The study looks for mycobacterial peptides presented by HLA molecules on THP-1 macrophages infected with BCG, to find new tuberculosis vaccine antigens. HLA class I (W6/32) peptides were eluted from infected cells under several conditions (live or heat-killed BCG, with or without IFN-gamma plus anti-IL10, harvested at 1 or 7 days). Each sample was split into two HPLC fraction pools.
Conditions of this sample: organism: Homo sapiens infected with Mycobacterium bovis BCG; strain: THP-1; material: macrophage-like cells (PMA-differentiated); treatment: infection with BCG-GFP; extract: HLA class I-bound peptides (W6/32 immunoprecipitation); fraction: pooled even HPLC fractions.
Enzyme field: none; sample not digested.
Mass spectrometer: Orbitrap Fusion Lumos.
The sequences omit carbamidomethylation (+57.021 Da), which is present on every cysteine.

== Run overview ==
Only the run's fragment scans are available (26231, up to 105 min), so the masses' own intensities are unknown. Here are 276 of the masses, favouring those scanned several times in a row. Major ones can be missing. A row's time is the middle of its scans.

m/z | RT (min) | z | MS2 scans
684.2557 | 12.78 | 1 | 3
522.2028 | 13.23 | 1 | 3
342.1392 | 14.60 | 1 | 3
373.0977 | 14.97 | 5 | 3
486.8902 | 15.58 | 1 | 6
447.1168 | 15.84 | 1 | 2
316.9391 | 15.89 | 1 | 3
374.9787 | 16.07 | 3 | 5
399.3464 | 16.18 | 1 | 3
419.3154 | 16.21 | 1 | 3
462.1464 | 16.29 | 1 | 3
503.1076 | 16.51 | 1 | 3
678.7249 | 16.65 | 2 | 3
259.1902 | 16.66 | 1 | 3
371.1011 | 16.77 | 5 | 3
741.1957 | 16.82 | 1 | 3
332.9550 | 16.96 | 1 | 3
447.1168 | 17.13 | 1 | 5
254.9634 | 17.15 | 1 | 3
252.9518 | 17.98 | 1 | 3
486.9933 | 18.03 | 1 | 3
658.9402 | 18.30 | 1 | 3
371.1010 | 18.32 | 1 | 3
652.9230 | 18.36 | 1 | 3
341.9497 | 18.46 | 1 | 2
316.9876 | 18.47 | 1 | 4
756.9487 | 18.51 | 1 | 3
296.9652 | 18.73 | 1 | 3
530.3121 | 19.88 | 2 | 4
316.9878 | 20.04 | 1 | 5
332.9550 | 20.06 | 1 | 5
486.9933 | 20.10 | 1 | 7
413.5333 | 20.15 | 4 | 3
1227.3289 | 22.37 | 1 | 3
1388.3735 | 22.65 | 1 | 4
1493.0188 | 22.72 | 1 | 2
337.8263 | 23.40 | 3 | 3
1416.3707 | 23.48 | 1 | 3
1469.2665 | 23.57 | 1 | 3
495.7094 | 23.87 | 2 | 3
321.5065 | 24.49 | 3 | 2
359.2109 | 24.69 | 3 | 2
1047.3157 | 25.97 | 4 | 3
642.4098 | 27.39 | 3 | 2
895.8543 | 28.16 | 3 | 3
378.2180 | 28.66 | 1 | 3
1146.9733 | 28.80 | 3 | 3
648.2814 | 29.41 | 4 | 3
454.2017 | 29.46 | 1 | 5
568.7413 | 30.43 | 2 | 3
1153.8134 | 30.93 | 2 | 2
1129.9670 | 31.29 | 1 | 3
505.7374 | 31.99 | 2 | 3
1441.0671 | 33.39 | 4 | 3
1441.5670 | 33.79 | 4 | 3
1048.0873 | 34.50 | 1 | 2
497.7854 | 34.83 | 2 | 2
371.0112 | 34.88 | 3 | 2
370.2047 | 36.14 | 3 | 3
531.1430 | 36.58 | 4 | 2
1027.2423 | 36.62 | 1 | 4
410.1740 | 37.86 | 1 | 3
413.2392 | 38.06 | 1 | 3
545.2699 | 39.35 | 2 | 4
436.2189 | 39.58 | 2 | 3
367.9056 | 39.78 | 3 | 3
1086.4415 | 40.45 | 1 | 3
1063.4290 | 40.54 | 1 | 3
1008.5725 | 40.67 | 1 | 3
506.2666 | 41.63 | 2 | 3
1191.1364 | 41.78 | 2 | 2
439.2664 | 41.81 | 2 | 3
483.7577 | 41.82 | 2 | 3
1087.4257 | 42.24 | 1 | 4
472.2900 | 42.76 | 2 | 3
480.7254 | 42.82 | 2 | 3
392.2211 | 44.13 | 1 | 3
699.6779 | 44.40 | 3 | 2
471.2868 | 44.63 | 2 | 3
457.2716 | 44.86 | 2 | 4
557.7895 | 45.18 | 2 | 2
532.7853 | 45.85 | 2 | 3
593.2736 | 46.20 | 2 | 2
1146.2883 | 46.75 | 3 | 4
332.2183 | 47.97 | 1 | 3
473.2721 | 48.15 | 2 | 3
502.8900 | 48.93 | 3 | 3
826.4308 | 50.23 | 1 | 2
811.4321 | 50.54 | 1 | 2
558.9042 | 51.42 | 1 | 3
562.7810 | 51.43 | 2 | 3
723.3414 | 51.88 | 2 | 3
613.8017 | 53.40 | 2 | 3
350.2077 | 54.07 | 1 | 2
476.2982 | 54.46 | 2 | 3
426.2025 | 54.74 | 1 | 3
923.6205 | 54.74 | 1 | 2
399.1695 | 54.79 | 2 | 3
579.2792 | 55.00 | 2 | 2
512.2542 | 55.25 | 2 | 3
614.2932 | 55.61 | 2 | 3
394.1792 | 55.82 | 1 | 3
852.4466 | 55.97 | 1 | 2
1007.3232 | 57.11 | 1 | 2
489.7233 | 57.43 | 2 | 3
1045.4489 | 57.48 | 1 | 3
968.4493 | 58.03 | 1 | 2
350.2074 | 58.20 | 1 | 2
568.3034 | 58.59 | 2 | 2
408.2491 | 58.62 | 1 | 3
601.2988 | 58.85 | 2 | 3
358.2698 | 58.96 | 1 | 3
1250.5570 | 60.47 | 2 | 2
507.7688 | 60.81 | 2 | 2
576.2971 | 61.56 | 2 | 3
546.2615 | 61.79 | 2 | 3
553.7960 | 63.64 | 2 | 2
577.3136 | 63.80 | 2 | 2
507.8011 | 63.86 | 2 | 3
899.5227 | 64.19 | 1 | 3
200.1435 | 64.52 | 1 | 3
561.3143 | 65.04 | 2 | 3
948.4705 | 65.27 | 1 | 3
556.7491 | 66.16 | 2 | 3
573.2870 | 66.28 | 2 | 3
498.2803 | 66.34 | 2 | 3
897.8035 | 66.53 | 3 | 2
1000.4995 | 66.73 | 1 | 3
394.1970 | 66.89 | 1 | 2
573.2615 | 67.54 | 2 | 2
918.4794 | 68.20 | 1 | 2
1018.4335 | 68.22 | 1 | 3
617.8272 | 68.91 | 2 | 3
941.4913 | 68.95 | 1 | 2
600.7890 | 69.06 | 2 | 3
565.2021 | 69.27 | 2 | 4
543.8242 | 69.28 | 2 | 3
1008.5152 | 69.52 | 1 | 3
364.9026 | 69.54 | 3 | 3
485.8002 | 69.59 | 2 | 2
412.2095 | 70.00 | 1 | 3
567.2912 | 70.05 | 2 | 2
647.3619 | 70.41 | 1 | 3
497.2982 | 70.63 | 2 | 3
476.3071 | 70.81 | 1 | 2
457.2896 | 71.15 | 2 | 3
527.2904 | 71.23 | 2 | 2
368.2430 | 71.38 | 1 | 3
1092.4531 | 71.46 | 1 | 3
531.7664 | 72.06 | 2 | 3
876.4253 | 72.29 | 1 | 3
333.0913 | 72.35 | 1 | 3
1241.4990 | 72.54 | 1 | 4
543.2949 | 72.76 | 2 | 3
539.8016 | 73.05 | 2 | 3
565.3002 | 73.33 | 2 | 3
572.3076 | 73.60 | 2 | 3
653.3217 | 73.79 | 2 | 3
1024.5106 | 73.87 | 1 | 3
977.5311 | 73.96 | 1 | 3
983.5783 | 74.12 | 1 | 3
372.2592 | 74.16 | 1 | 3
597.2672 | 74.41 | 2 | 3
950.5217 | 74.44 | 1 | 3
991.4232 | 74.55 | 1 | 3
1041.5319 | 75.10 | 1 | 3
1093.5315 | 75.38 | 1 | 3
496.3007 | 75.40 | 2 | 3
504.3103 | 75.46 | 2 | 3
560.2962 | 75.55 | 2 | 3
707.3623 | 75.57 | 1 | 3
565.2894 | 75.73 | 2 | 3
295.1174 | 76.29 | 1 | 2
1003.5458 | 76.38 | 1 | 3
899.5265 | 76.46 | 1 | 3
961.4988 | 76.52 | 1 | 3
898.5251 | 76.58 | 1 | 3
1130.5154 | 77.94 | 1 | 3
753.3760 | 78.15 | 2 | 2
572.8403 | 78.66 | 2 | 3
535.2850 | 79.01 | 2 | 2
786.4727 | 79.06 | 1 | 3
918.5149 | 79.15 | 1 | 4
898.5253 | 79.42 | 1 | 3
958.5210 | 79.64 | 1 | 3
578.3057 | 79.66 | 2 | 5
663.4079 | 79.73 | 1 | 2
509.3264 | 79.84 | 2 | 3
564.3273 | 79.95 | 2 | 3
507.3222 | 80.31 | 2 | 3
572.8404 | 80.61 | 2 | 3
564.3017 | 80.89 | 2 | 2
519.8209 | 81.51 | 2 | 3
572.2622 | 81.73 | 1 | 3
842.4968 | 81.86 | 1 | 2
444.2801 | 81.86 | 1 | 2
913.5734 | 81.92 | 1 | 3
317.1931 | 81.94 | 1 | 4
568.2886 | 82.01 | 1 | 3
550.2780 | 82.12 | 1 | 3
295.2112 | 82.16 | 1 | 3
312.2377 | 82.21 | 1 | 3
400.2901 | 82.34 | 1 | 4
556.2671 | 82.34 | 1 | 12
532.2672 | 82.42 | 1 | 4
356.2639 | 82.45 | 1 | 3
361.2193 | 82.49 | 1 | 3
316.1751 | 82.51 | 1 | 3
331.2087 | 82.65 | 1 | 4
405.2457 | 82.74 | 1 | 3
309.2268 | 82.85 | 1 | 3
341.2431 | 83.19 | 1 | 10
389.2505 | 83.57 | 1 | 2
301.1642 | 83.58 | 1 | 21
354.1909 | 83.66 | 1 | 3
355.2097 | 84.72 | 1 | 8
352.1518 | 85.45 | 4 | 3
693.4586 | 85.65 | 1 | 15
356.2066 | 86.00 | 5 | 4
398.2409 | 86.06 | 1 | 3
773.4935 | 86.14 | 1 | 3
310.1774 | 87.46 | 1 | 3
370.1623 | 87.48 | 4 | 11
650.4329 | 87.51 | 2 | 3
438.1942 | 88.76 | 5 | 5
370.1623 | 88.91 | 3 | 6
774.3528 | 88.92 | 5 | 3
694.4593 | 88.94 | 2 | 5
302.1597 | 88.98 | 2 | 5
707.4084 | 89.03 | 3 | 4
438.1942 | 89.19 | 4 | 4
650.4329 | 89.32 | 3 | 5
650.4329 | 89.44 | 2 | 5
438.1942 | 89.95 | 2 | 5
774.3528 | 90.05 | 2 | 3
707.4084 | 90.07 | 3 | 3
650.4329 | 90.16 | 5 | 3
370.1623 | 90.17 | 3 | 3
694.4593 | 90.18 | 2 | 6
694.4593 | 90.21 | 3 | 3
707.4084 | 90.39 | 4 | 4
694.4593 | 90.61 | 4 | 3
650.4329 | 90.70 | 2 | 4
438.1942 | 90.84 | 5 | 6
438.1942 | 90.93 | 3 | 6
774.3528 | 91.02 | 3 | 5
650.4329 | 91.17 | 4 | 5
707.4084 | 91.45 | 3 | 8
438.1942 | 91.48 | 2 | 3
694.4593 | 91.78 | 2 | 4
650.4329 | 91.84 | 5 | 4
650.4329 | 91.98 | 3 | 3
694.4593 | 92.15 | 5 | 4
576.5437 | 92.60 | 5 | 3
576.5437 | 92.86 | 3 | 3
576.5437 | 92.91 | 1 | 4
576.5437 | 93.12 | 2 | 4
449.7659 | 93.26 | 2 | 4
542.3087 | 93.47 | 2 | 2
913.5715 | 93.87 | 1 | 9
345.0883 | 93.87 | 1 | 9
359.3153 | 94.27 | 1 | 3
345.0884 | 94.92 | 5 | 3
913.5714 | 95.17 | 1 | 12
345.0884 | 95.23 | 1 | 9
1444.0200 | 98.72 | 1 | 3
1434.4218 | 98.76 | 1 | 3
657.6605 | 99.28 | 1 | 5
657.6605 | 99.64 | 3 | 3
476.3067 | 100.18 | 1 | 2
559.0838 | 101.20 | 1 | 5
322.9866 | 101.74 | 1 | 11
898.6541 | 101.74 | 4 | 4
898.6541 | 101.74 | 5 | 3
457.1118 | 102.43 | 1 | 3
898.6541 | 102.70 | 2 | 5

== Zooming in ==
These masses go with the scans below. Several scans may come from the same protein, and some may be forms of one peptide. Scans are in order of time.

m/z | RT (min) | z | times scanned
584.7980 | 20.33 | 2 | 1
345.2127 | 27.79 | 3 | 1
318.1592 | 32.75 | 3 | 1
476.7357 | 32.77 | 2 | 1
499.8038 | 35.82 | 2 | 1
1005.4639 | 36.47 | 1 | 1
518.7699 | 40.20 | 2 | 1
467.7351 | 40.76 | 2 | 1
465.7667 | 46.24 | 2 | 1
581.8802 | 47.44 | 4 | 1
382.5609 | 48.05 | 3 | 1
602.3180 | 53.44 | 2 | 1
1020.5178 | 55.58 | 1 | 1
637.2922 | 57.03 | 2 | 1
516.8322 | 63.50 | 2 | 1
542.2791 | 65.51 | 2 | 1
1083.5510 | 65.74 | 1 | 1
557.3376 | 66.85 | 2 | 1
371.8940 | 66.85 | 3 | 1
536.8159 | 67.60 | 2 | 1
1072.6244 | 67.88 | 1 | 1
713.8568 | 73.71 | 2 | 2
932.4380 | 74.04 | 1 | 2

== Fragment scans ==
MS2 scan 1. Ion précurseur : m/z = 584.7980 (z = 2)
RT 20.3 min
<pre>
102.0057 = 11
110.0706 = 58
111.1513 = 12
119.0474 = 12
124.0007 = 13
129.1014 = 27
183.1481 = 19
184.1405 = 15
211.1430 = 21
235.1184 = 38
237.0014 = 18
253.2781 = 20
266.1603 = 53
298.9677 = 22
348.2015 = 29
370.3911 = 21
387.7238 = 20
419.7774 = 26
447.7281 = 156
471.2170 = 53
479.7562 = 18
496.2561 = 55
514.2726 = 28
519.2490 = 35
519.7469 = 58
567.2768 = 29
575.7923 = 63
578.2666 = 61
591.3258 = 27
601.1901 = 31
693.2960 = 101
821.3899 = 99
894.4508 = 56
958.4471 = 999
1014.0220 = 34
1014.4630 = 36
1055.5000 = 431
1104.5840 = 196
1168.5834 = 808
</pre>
Putative peptide: LPHKDQRQM[Oxidation]
Chance of being right: 0.99
From: FACT complex subunit SSRP1 (SSRP1, Q08945, Homo sapiens)
Labelled peaks:
  110.07 imm(H)
  183.15 a2
  211.14 b2
  235.12 int(PH)
  266.16 int(HK)
  348.20 b3
  471.22 y7-NH3++
  514.27 y4-CH4SO
  519.25 y8-H2O++
  575.79 p-H2O++
  578.27 y4
  591.33 b5
  693.30 y5
  821.39 y6
  894.45 y7-CH4SO
  958.45 y7
  1055.50 y8
  1168.58 p

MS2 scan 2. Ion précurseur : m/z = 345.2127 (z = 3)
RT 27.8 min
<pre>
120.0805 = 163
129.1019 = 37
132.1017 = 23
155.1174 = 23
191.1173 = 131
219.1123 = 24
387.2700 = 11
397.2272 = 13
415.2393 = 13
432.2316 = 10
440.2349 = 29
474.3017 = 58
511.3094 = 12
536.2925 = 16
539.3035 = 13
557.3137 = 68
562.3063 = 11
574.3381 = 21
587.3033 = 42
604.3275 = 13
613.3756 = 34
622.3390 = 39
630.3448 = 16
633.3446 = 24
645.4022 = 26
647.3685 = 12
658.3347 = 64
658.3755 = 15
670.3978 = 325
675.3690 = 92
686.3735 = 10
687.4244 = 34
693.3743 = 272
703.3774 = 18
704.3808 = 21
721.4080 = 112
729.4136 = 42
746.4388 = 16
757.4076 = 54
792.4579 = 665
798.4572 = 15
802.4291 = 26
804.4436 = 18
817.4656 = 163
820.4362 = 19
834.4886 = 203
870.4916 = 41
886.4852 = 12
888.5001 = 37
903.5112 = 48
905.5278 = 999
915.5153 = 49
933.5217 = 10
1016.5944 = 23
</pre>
Putative peptide: KAFGRSRVL
Chance of being right: 0.99
From: Zinc finger protein 141 (ZNF141, Q15928, Homo sapiens)
Labelled peaks:
  120.08 imm(F)
  132.10 y1
  191.12 int(AF-CO)
  219.11 int(AF)
  387.27 y3
  432.23 int(AFGR)
  474.30 y4
  613.38 y5-NH3
  670.40 y6-NH3
  687.42 y6
  817.47 y7-NH3
  834.49 y7
  888.50 y8-NH3
  905.53 y8

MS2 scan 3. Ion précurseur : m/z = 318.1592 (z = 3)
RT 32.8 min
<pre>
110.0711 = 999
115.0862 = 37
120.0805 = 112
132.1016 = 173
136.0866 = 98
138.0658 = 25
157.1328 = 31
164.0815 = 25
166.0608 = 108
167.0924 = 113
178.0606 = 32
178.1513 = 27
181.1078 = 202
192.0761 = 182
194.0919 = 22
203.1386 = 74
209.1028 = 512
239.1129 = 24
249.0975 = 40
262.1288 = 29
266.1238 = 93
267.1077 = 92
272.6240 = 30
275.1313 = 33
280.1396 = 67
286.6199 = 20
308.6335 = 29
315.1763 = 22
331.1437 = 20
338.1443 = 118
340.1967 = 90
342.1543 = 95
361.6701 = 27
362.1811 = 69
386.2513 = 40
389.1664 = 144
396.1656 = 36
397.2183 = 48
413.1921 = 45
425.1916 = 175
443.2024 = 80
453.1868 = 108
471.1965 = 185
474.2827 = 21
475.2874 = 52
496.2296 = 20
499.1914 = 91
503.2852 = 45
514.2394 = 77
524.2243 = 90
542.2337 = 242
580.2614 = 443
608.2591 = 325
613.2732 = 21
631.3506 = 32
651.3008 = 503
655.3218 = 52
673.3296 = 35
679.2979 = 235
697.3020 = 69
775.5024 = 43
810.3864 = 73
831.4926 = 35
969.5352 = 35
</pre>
Putative peptide: AAHEFGHAL
Chance of being right: 0.99
From: Matrix metalloproteinase-9 (MMP9, P14780, Homo sapiens) (or a close relative)
Labelled peaks:
  110.07 imm(H)
  115.09 a2
  120.08 imm(F)
  132.10 y1
  203.14 y2
  262.13 b3-H2O
  266.12 int(GHA)
  280.14 b3
  338.14 int(AHE)
  340.20 y3
  342.15 int(FGH)
  397.22 y4
  413.19 int(FGHA)
  471.20 int(HEFG)
  613.27 b6
  655.32 y6-H2O
  673.33 y6
  810.39 y7

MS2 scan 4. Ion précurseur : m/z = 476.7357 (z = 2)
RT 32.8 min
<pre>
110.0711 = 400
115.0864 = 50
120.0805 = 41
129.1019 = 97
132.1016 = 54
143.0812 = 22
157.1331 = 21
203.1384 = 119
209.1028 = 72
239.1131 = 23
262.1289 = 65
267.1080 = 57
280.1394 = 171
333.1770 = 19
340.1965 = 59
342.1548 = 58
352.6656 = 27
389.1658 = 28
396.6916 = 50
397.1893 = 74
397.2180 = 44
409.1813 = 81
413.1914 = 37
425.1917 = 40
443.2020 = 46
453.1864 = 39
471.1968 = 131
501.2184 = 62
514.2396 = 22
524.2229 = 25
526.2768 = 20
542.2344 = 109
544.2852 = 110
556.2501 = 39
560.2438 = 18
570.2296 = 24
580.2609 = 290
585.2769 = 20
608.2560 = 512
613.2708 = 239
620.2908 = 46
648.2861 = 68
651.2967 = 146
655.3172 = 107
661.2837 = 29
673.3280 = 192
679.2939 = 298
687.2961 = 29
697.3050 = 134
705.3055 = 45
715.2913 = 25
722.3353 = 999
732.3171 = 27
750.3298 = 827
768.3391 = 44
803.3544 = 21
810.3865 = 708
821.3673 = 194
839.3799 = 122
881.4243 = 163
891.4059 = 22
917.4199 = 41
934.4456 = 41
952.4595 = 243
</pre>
Same neutral mass as scan 3, in a different charge state and at about the same time. Recurring here: scan 3's b3, b6, y1, y2, y3, y4, y6 and y7.
Putative peptide: AAHEFGHAL
Chance of being right: 0.99
From: Matrix metalloproteinase-9 (MMP9, P14780, Homo sapiens) (or a close relative)
Labelled peaks:
  110.07 imm(H)
  115.09 a2
  120.08 imm(F)
  132.10 y1
  143.08 b2
  203.14 y2
  209.10 int(AH)
  239.11 int(HE-CO)
  262.13 b3-H2O
  267.11 int(HE)
  280.14 b3
  340.20 y3
  342.15 int(FGH)
  396.69 y7-H2O++
  397.22 y4
  409.18 b4
  413.19 int(FGHA)
  471.20 int(HEFG)
  544.29 y5
  556.25 b5
  585.28 a6
  613.27 b6
  655.32 y6-H2O
  673.33 y6
  722.34 a7
  732.32 b7-H2O
  750.33 b7
  803.35 b8-H2O
  810.39 y7
  821.37 b8
  881.42 y8
  952.46 p

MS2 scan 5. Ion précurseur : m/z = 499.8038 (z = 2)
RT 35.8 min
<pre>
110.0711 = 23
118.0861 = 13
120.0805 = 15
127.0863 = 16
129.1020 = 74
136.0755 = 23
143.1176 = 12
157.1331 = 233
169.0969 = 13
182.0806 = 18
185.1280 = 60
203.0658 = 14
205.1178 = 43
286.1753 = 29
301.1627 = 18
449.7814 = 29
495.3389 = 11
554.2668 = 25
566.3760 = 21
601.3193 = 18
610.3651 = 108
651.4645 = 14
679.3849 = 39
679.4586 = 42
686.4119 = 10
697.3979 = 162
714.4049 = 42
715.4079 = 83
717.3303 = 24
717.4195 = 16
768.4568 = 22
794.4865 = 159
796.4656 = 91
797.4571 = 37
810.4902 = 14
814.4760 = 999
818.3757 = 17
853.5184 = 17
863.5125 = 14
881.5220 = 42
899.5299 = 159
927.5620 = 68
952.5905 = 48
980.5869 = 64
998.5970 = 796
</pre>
Putative peptide: ALPRKLDSV
Chance of being right: 0.99
From: Matrix metalloproteinase-9 (MMP9, P14780, Homo sapiens)
Labelled peaks:
  118.09 y1
  157.13 a2
  185.13 b2
  203.07 int(DS)
  205.12 y2
  495.34 int(LPRK)
  566.38 b5
  610.37 int(PRKLD)
  651.46 a6
  679.46 b6
  697.40 int(PRKLDS)
  717.42 y6
  794.49 b7
  796.47 y7-H2O
  797.46 y7-NH3
  814.48 y7
  853.52 a8
  863.51 b8-H2O
  881.52 b8
  927.56 y8
  998.60 p

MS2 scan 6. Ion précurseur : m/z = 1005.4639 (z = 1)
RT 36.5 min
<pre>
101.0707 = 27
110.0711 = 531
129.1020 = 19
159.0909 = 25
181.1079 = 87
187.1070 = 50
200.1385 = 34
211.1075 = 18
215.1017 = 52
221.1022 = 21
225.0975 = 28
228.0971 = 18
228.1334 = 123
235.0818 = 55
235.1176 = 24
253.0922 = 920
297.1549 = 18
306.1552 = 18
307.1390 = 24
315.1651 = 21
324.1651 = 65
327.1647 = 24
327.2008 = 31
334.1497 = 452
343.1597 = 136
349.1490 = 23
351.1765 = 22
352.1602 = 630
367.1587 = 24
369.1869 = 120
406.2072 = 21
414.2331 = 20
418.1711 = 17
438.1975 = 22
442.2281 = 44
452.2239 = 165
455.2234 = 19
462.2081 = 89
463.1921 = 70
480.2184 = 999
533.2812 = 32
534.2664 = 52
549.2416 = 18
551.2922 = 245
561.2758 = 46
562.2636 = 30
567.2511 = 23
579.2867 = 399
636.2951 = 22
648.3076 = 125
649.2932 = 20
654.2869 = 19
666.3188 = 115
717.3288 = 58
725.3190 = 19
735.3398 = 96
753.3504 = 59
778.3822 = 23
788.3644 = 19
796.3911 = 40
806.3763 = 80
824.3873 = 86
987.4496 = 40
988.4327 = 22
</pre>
Putative peptide: HDVQVSSAY
Chance of being right: 0.99
From: Tumor protein D54 (TPD52L2, O43399, Homo sapiens)
Labelled peaks:
  101.07 imm(Q)
  110.07 imm(H)
  187.11 int(VS)
  200.14 int(VQ-CO)
  215.10 int(DV)
  225.10 a2
  228.13 int(VQ)
  253.09 b2
  297.15 int(QVS-H2O)
  315.17 int(QVS)
  324.17 a3
  327.20 int(VQV)
  343.16 int(DVQ)
  352.16 b3
  414.23 int(VQVS)
  442.23 int(DVQV)
  452.22 a4
  462.21 b4-H2O
  463.19 b4-NH3
  480.22 b4
  551.29 a5
  561.28 b5-H2O
  562.26 b5-NH3
  579.29 b5
  636.30 y6-H2O
  648.31 b6-H2O
  649.29 b6-NH3
  666.32 b6
  735.34 b7-H2O
  753.35 b7
  796.39 a8
  806.38 b8-H2O
  824.39 b8
  987.45 p-H2O
  988.43 p-NH3

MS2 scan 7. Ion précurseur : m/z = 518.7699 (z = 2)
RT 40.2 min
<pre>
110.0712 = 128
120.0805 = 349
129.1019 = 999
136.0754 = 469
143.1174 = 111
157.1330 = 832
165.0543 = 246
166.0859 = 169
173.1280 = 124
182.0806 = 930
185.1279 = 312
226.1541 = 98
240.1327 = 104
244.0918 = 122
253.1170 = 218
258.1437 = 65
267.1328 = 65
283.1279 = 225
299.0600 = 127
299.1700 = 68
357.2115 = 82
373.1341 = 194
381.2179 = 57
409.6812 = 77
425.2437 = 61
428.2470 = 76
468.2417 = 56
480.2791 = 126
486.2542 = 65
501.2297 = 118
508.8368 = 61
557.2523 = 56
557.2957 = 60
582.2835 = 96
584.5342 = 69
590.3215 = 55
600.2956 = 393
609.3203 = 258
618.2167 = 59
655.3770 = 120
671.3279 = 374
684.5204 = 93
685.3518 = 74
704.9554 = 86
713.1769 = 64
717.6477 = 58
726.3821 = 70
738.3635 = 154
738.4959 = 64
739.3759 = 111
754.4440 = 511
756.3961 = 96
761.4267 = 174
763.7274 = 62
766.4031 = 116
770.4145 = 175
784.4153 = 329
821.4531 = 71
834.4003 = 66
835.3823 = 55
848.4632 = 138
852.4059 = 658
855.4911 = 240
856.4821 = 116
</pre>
Putative peptide: ALNEEKVAY
Chance of being right: 0.99
From: RNA exonuclease 1 homolog (REXO1, Q8N1G1, Homo sapiens) (or a close relative)
Labelled peaks:
  136.08 imm(Y)
  157.13 a2
  182.08 y1
  185.13 b2
  253.12 y2
  299.17 b3
  357.21 int(EKV)
  373.13 int(NEE)
  428.25 int(EKVA)
  480.28 y4
  486.25 int(EEKV)
  501.23 int(NEEK)
  557.25 b5
  609.32 y5
  685.35 b6
  738.36 y6
  766.40 b7-H2O
  784.42 b7
  834.40 y7-H2O
  835.38 y7-NH3
  852.41 y7

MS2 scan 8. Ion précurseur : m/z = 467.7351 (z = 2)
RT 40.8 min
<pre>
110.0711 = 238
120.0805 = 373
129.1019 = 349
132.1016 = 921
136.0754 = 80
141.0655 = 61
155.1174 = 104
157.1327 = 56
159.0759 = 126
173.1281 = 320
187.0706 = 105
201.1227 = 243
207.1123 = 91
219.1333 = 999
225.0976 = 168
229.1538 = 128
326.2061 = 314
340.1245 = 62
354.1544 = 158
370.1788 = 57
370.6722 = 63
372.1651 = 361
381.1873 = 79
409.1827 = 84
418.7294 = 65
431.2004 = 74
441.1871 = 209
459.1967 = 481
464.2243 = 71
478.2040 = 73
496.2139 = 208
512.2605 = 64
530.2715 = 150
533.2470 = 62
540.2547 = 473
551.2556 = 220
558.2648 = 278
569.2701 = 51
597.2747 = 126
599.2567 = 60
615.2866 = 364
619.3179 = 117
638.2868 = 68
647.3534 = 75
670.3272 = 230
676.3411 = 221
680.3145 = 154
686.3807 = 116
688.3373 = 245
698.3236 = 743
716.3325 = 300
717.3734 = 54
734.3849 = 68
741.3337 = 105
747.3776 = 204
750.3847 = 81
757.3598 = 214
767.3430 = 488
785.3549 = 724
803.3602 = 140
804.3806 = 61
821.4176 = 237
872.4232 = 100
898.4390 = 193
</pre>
Putative peptide: FSHSVGTSL
Chance of being right: 0.99
From: Battenin (CLN3, Q13286, Homo sapiens)
Labelled peaks:
  110.07 imm(H)
  120.08 imm(F)
  132.10 y1
  141.07 int(GT-H2O)
  159.08 int(GT)
  201.12 y2-H2O
  207.11 a2
  219.13 y2
  225.10 int(SH)
  354.15 b3-H2O
  372.17 b3
  381.19 int(HSVG)
  431.20 a4
  441.19 b4-H2O
  459.20 b4
  530.27 a5
  540.25 b5-H2O
  558.26 b5
  597.27 b6-H2O
  615.29 b6
  688.34 a7
  698.32 b7-H2O
  716.33 b7
  785.35 b8-H2O
  803.36 b8

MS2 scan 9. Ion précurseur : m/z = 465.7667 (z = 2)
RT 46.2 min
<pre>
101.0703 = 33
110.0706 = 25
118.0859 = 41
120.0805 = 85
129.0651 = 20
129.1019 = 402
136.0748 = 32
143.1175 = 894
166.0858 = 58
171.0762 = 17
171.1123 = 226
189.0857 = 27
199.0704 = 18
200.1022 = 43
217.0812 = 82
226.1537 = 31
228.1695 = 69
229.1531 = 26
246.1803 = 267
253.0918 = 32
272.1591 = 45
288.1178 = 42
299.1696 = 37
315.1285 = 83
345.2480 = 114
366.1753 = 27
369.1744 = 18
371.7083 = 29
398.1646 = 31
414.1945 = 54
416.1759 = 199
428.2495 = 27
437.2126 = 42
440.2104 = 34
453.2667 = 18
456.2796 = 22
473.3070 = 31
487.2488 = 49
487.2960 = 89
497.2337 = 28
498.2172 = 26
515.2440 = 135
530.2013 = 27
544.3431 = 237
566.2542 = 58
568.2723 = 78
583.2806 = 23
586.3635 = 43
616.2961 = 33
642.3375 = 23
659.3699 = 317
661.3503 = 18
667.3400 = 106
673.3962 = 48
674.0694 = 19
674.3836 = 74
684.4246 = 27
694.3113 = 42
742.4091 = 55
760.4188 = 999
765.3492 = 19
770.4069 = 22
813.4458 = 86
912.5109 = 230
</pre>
Putative peptide: GLTDAQVKV
Chance of being right: 0.99
From: H2.0-like homeobox protein (HLX, Q14774, Homo sapiens)
Labelled peaks:
  101.07 imm(Q)
  118.09 y1
  143.12 a2
  171.11 b2
  189.09 int(TD-CO)
  199.07 int(TD-H2O)
  200.10 int(AQ)
  217.08 int(TD)
  228.17 y2-H2O
  229.15 y2-NH3
  246.18 y2
  272.16 b3
  288.12 int(TDA)
  299.17 int(AQV)
  315.13 int(DAQ)
  345.25 y3
  369.17 b4-H2O
  371.71 y7-H2O++
  414.19 int(DAQV)
  416.18 int(TDAQ)
  428.25 y8-H2O++
  440.21 b5-H2O
  456.28 y4-NH3
  473.31 y4
  544.34 y5
  568.27 b6-H2O
  642.34 y6-NH3
  659.37 y6
  667.34 b7-H2O
  742.41 y7-H2O
  760.42 y7
  813.45 b8

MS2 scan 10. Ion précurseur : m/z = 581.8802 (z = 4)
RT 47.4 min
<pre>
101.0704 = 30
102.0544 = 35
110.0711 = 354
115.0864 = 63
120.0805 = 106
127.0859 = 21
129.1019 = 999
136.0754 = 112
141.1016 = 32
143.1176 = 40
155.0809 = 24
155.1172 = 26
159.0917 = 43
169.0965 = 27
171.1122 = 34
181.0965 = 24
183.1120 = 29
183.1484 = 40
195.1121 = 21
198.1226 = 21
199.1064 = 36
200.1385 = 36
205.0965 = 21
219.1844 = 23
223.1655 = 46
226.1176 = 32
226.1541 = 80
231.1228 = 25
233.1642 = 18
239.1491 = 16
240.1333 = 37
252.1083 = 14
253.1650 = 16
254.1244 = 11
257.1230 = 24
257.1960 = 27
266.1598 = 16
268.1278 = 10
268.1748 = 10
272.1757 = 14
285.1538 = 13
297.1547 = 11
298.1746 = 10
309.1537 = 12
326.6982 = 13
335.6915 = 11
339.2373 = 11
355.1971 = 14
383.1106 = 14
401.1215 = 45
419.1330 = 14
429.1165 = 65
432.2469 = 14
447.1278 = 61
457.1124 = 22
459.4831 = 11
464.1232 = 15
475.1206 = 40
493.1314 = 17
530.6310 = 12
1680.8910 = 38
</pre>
Putative peptide: no reliable match

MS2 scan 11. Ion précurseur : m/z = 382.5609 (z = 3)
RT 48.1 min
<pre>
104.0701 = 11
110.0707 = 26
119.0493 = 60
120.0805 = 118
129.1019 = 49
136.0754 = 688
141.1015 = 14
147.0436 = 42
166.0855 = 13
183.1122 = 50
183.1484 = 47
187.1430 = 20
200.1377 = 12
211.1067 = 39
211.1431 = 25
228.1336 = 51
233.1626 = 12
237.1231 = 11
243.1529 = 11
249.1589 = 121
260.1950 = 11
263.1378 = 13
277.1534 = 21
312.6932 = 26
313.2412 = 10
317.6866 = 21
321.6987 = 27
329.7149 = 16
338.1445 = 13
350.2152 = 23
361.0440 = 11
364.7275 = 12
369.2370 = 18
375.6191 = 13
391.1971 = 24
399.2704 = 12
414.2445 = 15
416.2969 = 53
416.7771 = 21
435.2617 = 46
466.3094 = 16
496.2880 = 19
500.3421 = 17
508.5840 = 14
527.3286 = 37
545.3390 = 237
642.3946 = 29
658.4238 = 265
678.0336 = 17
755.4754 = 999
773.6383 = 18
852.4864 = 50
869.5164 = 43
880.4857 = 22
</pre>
Putative peptide: YLNPLERKL
Chance of being right: 0.99
From: N-acetyltransferase ESCO2 (ESCO2, Q56NI9, Homo sapiens)
Labelled peaks:
  136.08 imm(Y)
  183.15 int(PL-CO)
  200.14 y3-NH3++
  211.14 int(PL)
  228.13 int(LN)
  249.16 a2
  260.20 y2
  277.15 b2
  329.71 y5++
  369.24 y6-H2O++
  391.20 b3
  399.27 y3-NH3
  414.24 int(ERK)
  416.30 y3
  435.26 y7++
  496.29 int(PLER)
  527.33 y4-H2O
  545.34 y4
  658.42 y5
  755.48 y6
  852.49 y7-NH3
  869.52 y7

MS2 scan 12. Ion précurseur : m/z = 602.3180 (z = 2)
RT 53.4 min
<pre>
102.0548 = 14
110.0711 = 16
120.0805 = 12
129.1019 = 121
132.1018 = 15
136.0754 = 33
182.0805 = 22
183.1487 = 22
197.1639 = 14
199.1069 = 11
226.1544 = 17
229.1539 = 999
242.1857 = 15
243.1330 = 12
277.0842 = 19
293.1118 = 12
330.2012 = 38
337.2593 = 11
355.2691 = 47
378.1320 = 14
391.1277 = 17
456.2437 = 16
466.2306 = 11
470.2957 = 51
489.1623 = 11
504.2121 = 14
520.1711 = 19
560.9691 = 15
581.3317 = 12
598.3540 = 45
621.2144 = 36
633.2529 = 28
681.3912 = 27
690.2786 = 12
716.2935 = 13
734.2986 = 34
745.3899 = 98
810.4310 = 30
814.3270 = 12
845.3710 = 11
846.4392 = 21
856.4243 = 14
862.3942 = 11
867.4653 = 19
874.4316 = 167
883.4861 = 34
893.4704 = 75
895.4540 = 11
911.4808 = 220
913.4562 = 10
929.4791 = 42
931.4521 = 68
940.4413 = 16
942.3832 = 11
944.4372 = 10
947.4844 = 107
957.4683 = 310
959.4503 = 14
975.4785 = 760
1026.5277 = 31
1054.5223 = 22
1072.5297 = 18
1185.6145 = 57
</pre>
Putative peptide: KLLDQM[Oxidation]ETPL
Chance of being right: 0.99
From: Cathepsin G (CTSG, P08311, Homo sapiens)
Labelled peaks:
  102.05 imm(E)
  132.10 y1
  199.11 int(TP)
  229.15 y2
  242.19 b2
  277.08 int(M[Oxidation]E)
  330.20 y3
  337.26 b3-H2O
  355.27 b3
  378.13 int(M[Oxidation]ET)
  391.13 int(DQM[Oxidation])
  470.30 b4
  504.21 int(LDQM[Oxidation])
  520.17 int(DQM[Oxidation]E)
  581.33 b5-NH3
  598.35 b5
  681.39 b6-CH4SO
  745.39 b6
  810.43 b7-CH4SO
  846.44 a7
  856.42 b7-H2O
  874.43 b7
  911.48 b8-CH4SO
  944.44 y8-H2O
  947.48 a8
  957.47 b8-H2O
  975.48 b8
  1054.52 b9-H2O
  1072.53 b9

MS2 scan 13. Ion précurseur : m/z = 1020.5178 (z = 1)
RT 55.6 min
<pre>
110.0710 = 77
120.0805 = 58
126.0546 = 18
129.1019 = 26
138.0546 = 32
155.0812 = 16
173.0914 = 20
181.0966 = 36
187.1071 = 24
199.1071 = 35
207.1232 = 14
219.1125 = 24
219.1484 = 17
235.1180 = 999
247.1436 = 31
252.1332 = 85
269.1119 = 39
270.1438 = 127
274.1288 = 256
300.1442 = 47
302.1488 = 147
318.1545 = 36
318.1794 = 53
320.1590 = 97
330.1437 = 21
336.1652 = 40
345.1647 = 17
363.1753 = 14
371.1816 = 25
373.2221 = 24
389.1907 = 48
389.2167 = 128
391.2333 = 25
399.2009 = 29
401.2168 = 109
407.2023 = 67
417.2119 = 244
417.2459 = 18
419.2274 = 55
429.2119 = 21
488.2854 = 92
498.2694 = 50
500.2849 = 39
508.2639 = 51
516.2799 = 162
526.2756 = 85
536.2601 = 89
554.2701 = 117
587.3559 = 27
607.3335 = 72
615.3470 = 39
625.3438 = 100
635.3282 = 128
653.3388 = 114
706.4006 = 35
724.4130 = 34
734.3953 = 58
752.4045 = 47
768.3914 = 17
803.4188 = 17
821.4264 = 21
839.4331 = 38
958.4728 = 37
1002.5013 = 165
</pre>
Putative peptide: HPTAFVVSY
Chance of being right: 0.99
From: Antigen peptide transporter 1 (TAP1, Q03518, Homo sapiens)
Labelled peaks:
  110.07 imm(H)
  120.08 imm(F)
  155.08 int(TA-H2O)
  173.09 int(TA)
  181.10 int(PT-H2O)
  187.11 int(VS)
  199.11 int(PT)
  207.12 a2
  219.11 int(AF)
  219.15 int(FV-CO)
  235.12 b2
  247.14 int(FV)
  252.13 int(PTA-H2O)
  269.11 y2
  270.14 int(PTA)
  302.15 int(TAF-H2O)
  318.18 int(AFV)
  320.16 int(TAF)
  336.17 b3
  389.19 b4-H2O
  407.20 b4
  417.21 int(PTAF)
  417.25 int(AFVV)
  419.23 int(TAFV)
  516.28 int(PTAFV)
  526.28 a5
  536.26 b5-H2O
  554.27 b5
  615.35 int(PTAFVV)
  625.34 a6
  635.33 b6-H2O
  653.34 b6
  724.41 a7
  734.40 b7-H2O
  752.40 b7
  768.39 y7-H2O
  821.43 b8-H2O
  839.43 b8
  1002.50 p-H2O

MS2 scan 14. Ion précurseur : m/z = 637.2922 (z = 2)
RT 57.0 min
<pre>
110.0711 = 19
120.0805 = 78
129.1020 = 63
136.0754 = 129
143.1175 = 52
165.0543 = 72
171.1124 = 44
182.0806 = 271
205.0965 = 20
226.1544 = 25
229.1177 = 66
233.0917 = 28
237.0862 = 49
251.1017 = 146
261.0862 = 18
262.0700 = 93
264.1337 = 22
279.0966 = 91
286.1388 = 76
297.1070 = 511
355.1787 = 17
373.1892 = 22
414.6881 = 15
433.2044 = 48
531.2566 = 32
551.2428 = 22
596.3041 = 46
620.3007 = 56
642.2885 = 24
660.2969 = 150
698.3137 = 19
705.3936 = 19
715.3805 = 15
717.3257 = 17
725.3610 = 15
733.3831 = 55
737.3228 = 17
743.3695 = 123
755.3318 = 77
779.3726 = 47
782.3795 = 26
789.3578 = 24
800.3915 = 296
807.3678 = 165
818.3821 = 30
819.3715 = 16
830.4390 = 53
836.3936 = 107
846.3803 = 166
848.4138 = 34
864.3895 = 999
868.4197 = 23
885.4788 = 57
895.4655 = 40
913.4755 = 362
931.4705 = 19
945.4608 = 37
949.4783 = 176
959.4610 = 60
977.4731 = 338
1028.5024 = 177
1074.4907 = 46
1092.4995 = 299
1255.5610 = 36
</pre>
Putative peptide: M[Oxidation]PKGTEFGIDY
Chance of being right: 0.99
From: Protein AAR2 homolog (AAR2, Q9Y312, Homo sapiens)
Labelled peaks:
  120.08 imm(F)
  136.08 imm(Y)
  143.12 int(GI-CO)
  171.11 int(GI)
  182.08 y1
  205.10 int(FG)
  226.15 int(PK)
  229.12 int(ID)
  279.10 y2-H2O
  286.14 int(GID)
  297.11 y2
  355.18 b3-H2O
  373.19 b3
  433.20 int(FGID)
  531.26 b5
  596.30 b6-CH4SO
  642.29 b6-H2O
  660.30 b6
  743.37 b7-CH4SO
  779.37 a7
  789.36 b7-H2O
  800.39 b8-CH4SO
  807.37 b7
  836.39 a8
  846.38 b8-H2O
  864.39 b8
  913.48 b9-CH4SO
  949.48 a9
  959.46 b9-H2O
  977.47 b9
  1028.50 b10-CH4SO
  1074.49 b10-H2O
  1092.50 b10

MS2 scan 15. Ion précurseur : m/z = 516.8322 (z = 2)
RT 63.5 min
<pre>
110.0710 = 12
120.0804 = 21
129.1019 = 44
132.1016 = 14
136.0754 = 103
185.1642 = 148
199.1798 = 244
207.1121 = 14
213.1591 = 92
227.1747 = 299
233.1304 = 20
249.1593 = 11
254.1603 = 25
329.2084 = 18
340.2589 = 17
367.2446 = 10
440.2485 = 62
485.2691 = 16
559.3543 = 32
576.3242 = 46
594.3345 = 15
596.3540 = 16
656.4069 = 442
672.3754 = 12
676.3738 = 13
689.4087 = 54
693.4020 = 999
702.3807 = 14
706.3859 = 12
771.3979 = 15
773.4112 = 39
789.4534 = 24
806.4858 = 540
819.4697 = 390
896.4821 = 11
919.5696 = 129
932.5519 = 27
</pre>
Putative peptide: LIINYKRL
Chance of being right: 0.40
Lower-ranked matches: LLLRPPPNL, probability 0.30; LLLPRLPNP, probability 0.15
More than one sequence is compatible with the scan.
Labelled peaks for the first candidate:
  132.10 y1
  136.08 imm(Y)
  199.18 a2
  227.17 b2
  340.26 b3
  676.37 y5-NH3
  693.40 y5
  789.45 y6-NH3
  806.49 y6
  919.57 y7
Apparently also in the isolation window: VIYPARISL, 2+, precursor 516.32. Ions: b2 213.16, y5 559.35, y6 656.41, y7 819.47, y8 932.55

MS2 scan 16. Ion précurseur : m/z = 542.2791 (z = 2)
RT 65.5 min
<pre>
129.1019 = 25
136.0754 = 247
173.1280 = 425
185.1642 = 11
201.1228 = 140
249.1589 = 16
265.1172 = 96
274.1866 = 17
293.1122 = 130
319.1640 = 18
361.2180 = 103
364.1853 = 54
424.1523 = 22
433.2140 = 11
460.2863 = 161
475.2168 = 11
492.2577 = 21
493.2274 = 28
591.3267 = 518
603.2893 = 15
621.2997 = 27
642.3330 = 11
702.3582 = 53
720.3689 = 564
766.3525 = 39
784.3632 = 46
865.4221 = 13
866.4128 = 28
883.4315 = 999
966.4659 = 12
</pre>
Putative peptide: SLYEMVSRV
Chance of being right: 0.99
From: FACT complex subunit SSRP1 (SSRP1, Q08945, Homo sapiens)
Labelled peaks:
  136.08 imm(Y)
  173.13 a2
  201.12 b2
  265.12 int(YE-CO)
  274.19 y2
  293.11 int(YE)
  361.22 y3
  364.19 b3
  424.15 int(YEM)
  433.21 y7-H2O++
  460.29 y4
  475.22 b4-H2O
  493.23 b4
  591.33 y5
  702.36 y6-H2O
  720.37 y6
  865.42 y7-H2O
  866.41 y7-NH3
  883.43 y7
  966.47 b8

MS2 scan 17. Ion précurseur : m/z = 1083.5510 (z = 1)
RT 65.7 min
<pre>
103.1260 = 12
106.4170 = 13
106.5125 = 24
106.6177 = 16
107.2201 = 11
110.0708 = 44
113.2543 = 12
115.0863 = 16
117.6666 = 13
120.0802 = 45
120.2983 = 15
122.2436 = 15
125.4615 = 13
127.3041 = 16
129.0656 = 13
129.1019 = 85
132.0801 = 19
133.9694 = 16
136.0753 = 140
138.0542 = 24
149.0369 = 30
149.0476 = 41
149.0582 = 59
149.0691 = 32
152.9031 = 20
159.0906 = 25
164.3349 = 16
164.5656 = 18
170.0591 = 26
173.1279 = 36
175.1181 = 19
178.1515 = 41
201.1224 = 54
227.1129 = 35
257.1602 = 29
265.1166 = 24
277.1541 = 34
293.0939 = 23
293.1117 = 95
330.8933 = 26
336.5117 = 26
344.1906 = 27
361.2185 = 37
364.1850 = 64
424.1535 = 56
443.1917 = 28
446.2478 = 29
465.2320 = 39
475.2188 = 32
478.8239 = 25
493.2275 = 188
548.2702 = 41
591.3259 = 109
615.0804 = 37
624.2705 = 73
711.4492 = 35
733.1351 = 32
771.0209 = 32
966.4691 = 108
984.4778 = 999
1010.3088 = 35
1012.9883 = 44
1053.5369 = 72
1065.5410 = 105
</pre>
The same neutral mass as scan 16, at another charge and at about the same time. The peaks in common include that scan's b2, b3, b4, b8, y3 and y5.
Putative peptide: SLYEMVSRV
Chance of being right: 0.99
From: FACT complex subunit SSRP1 (SSRP1, Q08945, Homo sapiens)
Labelled peaks:
  136.08 imm(Y)
  173.13 a2
  201.12 b2
  361.22 y3
  364.19 b3
  424.15 int(YEM)
  465.23 a4
  475.22 b4-H2O
  493.23 b4
  591.33 y5
  624.27 b5
  966.47 b8
  1065.54 p-H2O

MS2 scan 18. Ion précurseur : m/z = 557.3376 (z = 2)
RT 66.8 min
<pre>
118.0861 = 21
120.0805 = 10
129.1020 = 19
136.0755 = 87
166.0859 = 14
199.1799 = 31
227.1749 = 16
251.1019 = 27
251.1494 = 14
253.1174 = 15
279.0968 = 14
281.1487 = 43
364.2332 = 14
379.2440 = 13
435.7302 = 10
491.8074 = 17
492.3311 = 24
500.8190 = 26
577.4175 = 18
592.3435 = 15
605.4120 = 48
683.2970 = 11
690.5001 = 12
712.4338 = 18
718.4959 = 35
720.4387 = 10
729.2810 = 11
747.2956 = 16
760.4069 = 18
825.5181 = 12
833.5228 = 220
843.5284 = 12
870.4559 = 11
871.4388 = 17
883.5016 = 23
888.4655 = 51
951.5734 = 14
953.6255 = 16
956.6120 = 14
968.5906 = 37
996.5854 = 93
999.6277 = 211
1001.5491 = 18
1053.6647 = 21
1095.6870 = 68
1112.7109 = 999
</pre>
Putative peptide: KLHLILDYV
Chance of being right: 0.98
From: Ribosomal protein S6 kinase alpha-4 (RPS6KA4, O75676, Homo sapiens)
Labelled peaks:
  118.09 y1
  136.08 imm(Y)
  281.15 y2
  364.23 int(LHL)
  379.24 b3
  492.33 b4
  577.42 a5
  605.41 b5
  690.50 a6
  718.50 b6
  833.52 b7
  968.59 a8
  996.59 b8

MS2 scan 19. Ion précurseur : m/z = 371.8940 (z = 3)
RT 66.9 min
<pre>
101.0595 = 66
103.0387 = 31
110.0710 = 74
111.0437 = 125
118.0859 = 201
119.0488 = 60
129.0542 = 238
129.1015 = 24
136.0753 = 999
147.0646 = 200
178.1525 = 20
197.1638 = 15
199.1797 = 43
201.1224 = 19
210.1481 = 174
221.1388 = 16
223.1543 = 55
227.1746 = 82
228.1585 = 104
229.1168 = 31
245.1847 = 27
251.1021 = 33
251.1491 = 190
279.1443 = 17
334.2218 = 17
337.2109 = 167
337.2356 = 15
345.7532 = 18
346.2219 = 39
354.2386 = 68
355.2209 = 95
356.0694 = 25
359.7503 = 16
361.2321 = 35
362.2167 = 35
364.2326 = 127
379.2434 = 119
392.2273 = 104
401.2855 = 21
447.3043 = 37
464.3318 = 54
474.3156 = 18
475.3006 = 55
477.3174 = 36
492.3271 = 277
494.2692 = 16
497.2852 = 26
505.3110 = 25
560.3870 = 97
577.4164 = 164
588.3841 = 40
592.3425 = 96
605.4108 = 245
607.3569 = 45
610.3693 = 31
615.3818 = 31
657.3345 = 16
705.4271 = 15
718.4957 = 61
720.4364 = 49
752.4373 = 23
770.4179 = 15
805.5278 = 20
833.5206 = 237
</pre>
Same neutral mass as scan 18, at another charge and at about the same time. Shared peaks include that scan's b3, b4, b5, b6, b7 and y1.
Putative peptide: KLHLILDYV
Chance of being right: 0.99
From: Ribosomal protein S6 kinase alpha-4 (RPS6KA4, O75676, Homo sapiens)
Labelled peaks:
  110.07 imm(H)
  118.09 y1
  136.08 imm(Y)
  199.18 int(LI-CO)
  201.12 int(LD-CO)
  223.15 int(LH-CO)
  227.17 int(LI)
  229.12 int(LD)
  251.15 int(LH)
  359.75 b6++
  361.23 b3-H2O
  362.22 b3-NH3
  364.23 int(LHL)
  379.24 b3
  464.33 a4
  474.32 b4-H2O
  475.30 b4-NH3
  477.32 int(LHLI)
  492.33 b4
  577.42 a5
  588.38 b5-NH3
  605.41 b5
  718.50 b6
  805.53 a7
  833.52 b7

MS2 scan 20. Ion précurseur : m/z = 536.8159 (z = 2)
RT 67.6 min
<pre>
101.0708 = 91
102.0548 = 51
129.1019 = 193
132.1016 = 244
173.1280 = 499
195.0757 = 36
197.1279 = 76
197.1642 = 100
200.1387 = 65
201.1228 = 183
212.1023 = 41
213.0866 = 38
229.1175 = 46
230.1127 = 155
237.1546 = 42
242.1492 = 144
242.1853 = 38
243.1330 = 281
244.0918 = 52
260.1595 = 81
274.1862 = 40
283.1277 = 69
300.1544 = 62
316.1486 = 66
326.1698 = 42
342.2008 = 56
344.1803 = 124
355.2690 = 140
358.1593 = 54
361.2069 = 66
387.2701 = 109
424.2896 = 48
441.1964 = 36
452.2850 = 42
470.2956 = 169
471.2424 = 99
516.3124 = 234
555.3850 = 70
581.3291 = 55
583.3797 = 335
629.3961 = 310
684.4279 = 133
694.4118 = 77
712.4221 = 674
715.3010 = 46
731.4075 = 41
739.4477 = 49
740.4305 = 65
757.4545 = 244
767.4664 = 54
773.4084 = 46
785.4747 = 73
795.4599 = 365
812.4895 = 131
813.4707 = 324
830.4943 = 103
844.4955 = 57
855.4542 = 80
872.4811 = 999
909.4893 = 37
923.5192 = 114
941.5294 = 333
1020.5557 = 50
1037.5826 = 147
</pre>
Putative peptide: KILDLETQL
Chance of being right: 0.99
From: Outer dense fiber protein 2 (ODF2, Q5BJF6, Homo sapiens)
Labelled peaks:
  101.07 imm(Q)
  102.05 imm(E)
  132.10 y1
  242.15 y2-H2O
  242.19 b2
  243.13 y2-NH3
  260.16 y2
  342.20 int(ILD)
  344.18 y3-NH3
  355.27 b3
  358.16 int(DLE)
  361.21 y3
  452.29 b4-H2O
  470.30 b4
  471.24 int(LDLE)
  555.39 a5
  583.38 b5
  684.43 a6
  694.41 b6-H2O
  712.42 b6
  785.47 a7
  795.46 b7-H2O
  813.47 b7
  923.52 b8-H2O
  941.53 b8

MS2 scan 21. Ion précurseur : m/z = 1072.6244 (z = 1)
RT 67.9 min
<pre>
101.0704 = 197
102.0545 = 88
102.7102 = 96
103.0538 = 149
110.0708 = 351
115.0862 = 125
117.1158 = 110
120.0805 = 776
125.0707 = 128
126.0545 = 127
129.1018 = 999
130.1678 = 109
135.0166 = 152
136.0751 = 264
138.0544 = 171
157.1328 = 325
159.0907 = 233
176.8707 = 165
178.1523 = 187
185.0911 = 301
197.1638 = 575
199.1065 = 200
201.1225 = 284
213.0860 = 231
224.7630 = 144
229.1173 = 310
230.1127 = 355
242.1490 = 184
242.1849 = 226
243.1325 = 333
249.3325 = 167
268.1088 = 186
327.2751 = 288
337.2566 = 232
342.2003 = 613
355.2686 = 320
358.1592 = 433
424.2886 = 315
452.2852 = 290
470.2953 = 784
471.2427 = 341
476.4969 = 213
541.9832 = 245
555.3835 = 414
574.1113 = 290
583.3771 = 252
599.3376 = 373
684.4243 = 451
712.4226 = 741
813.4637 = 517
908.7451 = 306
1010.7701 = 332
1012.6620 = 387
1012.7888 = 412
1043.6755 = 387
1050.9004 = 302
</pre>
The same neutral mass as scan 20, in a different charge state and at about the same time. Shared peaks include that scan's b2, b3, b4, b5, b6 and b7.
Putative peptide: KILDLETQL
Chance of being right: 0.98
From: Outer dense fiber protein 2 (ODF2, Q5BJF6, Homo sapiens)
Labelled peaks:
  101.07 imm(Q)
  102.05 imm(E)
  242.15 y2-H2O
  242.18 b2
  327.28 a3
  355.27 b3
  452.29 b4-H2O
  470.30 b4
  555.38 a5
  583.38 b5
  684.42 a6
  712.42 b6
  813.46 b7

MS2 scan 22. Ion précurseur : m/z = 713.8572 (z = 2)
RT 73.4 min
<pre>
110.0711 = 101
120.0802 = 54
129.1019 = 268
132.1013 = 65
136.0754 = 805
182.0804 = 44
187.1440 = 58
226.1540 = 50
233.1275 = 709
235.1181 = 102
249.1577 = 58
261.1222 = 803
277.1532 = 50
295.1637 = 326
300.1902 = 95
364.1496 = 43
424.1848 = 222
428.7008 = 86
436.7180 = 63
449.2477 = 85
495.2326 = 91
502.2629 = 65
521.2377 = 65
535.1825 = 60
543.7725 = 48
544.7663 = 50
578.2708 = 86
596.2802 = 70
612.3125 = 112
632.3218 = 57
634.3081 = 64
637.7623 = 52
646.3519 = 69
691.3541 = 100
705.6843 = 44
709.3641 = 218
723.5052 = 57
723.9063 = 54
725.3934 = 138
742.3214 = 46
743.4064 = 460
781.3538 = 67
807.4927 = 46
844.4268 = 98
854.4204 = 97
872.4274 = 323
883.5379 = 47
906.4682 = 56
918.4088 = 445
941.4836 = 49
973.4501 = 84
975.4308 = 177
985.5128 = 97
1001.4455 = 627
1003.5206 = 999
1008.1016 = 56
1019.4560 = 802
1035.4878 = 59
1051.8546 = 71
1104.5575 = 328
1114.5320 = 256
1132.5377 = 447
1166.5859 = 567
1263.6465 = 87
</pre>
Putative peptide: YPYPYPHTLYL
Chance of being right: 0.99
From: Large ribosomal subunit protein mL37 (MRPL37, Q9BZE1, Homo sapiens)
Labelled peaks:
  110.07 imm(H)
  132.10 y1
  136.08 imm(Y)
  233.13 a2
  235.12 int(PH)
  261.12 b2
  277.15 y2-H2O
  295.16 y2
  424.18 b3
  449.25 int(PHTL)
  495.23 int(PYPH)
  502.26 y8++
  521.24 b4
  596.28 int(PYPHT)
  612.31 int(PHTLY)
  632.32 y10++
  646.35 y5
  709.36 int(PYPHTL)
  725.39 y6-H2O
  743.41 y6
  781.35 b6
  906.47 y7
  918.41 b7
  985.51 y8-H2O
  1001.45 b8-H2O
  1003.52 y8
  1019.46 b8
  1114.53 b9-H2O
  1132.54 b9
  1166.59 y9
  1263.65 y10

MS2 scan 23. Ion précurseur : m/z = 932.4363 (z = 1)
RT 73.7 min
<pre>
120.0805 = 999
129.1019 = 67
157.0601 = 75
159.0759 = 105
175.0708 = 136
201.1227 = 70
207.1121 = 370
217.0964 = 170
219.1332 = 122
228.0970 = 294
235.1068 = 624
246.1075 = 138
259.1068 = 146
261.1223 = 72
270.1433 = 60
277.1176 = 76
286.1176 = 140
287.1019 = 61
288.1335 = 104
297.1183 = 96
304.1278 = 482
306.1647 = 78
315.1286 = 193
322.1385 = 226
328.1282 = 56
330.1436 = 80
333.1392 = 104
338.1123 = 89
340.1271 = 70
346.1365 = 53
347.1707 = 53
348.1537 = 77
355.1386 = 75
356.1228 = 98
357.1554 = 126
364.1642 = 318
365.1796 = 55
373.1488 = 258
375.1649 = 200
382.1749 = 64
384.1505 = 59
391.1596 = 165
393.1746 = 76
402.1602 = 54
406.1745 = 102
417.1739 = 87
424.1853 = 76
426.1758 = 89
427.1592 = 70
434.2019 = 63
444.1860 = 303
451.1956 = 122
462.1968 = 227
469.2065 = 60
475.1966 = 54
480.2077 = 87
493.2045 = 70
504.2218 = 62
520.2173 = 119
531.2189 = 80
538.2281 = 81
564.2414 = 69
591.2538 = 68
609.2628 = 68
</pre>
Putative peptide: FSFSSASSL
Chance of being right: 0.95
From: H2.0-like homeobox protein (HLX, Q14774, Homo sapiens)
Labelled peaks:
  120.08 imm(F)
  201.12 y2-H2O
  207.11 a2
  219.13 y2
  228.10 int(SSA-H2O)
  235.11 b2
  246.11 int(SSA)
  304.13 int(SFS-H2O)
  306.16 y3
  322.14 int(SFS)
  333.14 int(SSAS)
  382.17 b3
  393.17 int(FSSA)
  451.20 b4-H2O
  469.21 b4
  538.23 b5-H2O
  609.26 b6-H2O

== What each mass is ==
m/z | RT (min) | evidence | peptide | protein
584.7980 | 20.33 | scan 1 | LPHKDQRQM[Oxidation] | SSRP1
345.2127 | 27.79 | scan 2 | KAFGRSRVL | ZNF141
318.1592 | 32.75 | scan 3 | AAHEFGHAL | MMP9 (or a close relative)
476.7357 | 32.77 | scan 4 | AAHEFGHAL | MMP9 (or a close relative)
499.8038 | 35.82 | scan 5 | ALPRKLDSV | MMP9
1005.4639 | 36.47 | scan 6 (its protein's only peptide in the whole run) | HDVQVSSAY | TPD52L2 (rests on one peptide)
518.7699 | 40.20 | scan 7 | ALNEEKVAY | REXO1 (or a close relative)
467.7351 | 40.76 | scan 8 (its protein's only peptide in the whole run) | FSHSVGTSL | CLN3 (rests on one peptide)
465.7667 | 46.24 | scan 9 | GLTDAQVKV | HLX
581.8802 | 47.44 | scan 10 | unlabelled | -
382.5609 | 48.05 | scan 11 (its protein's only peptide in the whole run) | YLNPLERKL | ESCO2 (rests on one peptide)
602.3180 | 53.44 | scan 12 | KLLDQM[Oxidation]ETPL | CTSG
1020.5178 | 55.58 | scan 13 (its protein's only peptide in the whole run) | HPTAFVVSY | TAP1 (rests on one peptide)
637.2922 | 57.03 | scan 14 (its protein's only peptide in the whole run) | M[Oxidation]PKGTEFGIDY | AAR2 (rests on one peptide)
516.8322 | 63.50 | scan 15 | LIINYKRL (only a guess) | -
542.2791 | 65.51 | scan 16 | SLYEMVSRV | SSRP1
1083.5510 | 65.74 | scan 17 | SLYEMVSRV | SSRP1
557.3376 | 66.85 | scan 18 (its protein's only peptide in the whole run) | KLHLILDYV | RPS6KA4 (rests on one peptide)
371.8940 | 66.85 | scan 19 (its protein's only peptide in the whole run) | KLHLILDYV | RPS6KA4 (rests on one peptide)
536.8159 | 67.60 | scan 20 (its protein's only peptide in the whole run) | KILDLETQL | ODF2 (rests on one peptide)
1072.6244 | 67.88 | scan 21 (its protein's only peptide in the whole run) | KILDLETQL | ODF2 (rests on one peptide)
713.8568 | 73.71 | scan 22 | YPYPYPHTLYL | MRPL37
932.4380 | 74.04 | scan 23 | FSFSSASSL | HLX

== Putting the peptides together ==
- Scans 1, 16 and 17: 2 peptides of FACT complex subunit SSRP1 (SSRP1, Q08945, Homo sapiens). These scans cover residues 245-253 and 309-317 of its 709 residues.
- Scans 3, 4 and 5: 2 peptides of Matrix metalloproteinase-9 (MMP9, P14780, Homo sapiens). These scans cover residues 399-407 and 562-570 of its 707 residues. 1 of the peptides could also come from a close relative.
- Scans 9 and 23: 2 peptides of H2.0-like homeobox protein (HLX, Q14774, Homo sapiens). These scans cover residues 314-322 and 434-442 of its 488 residues.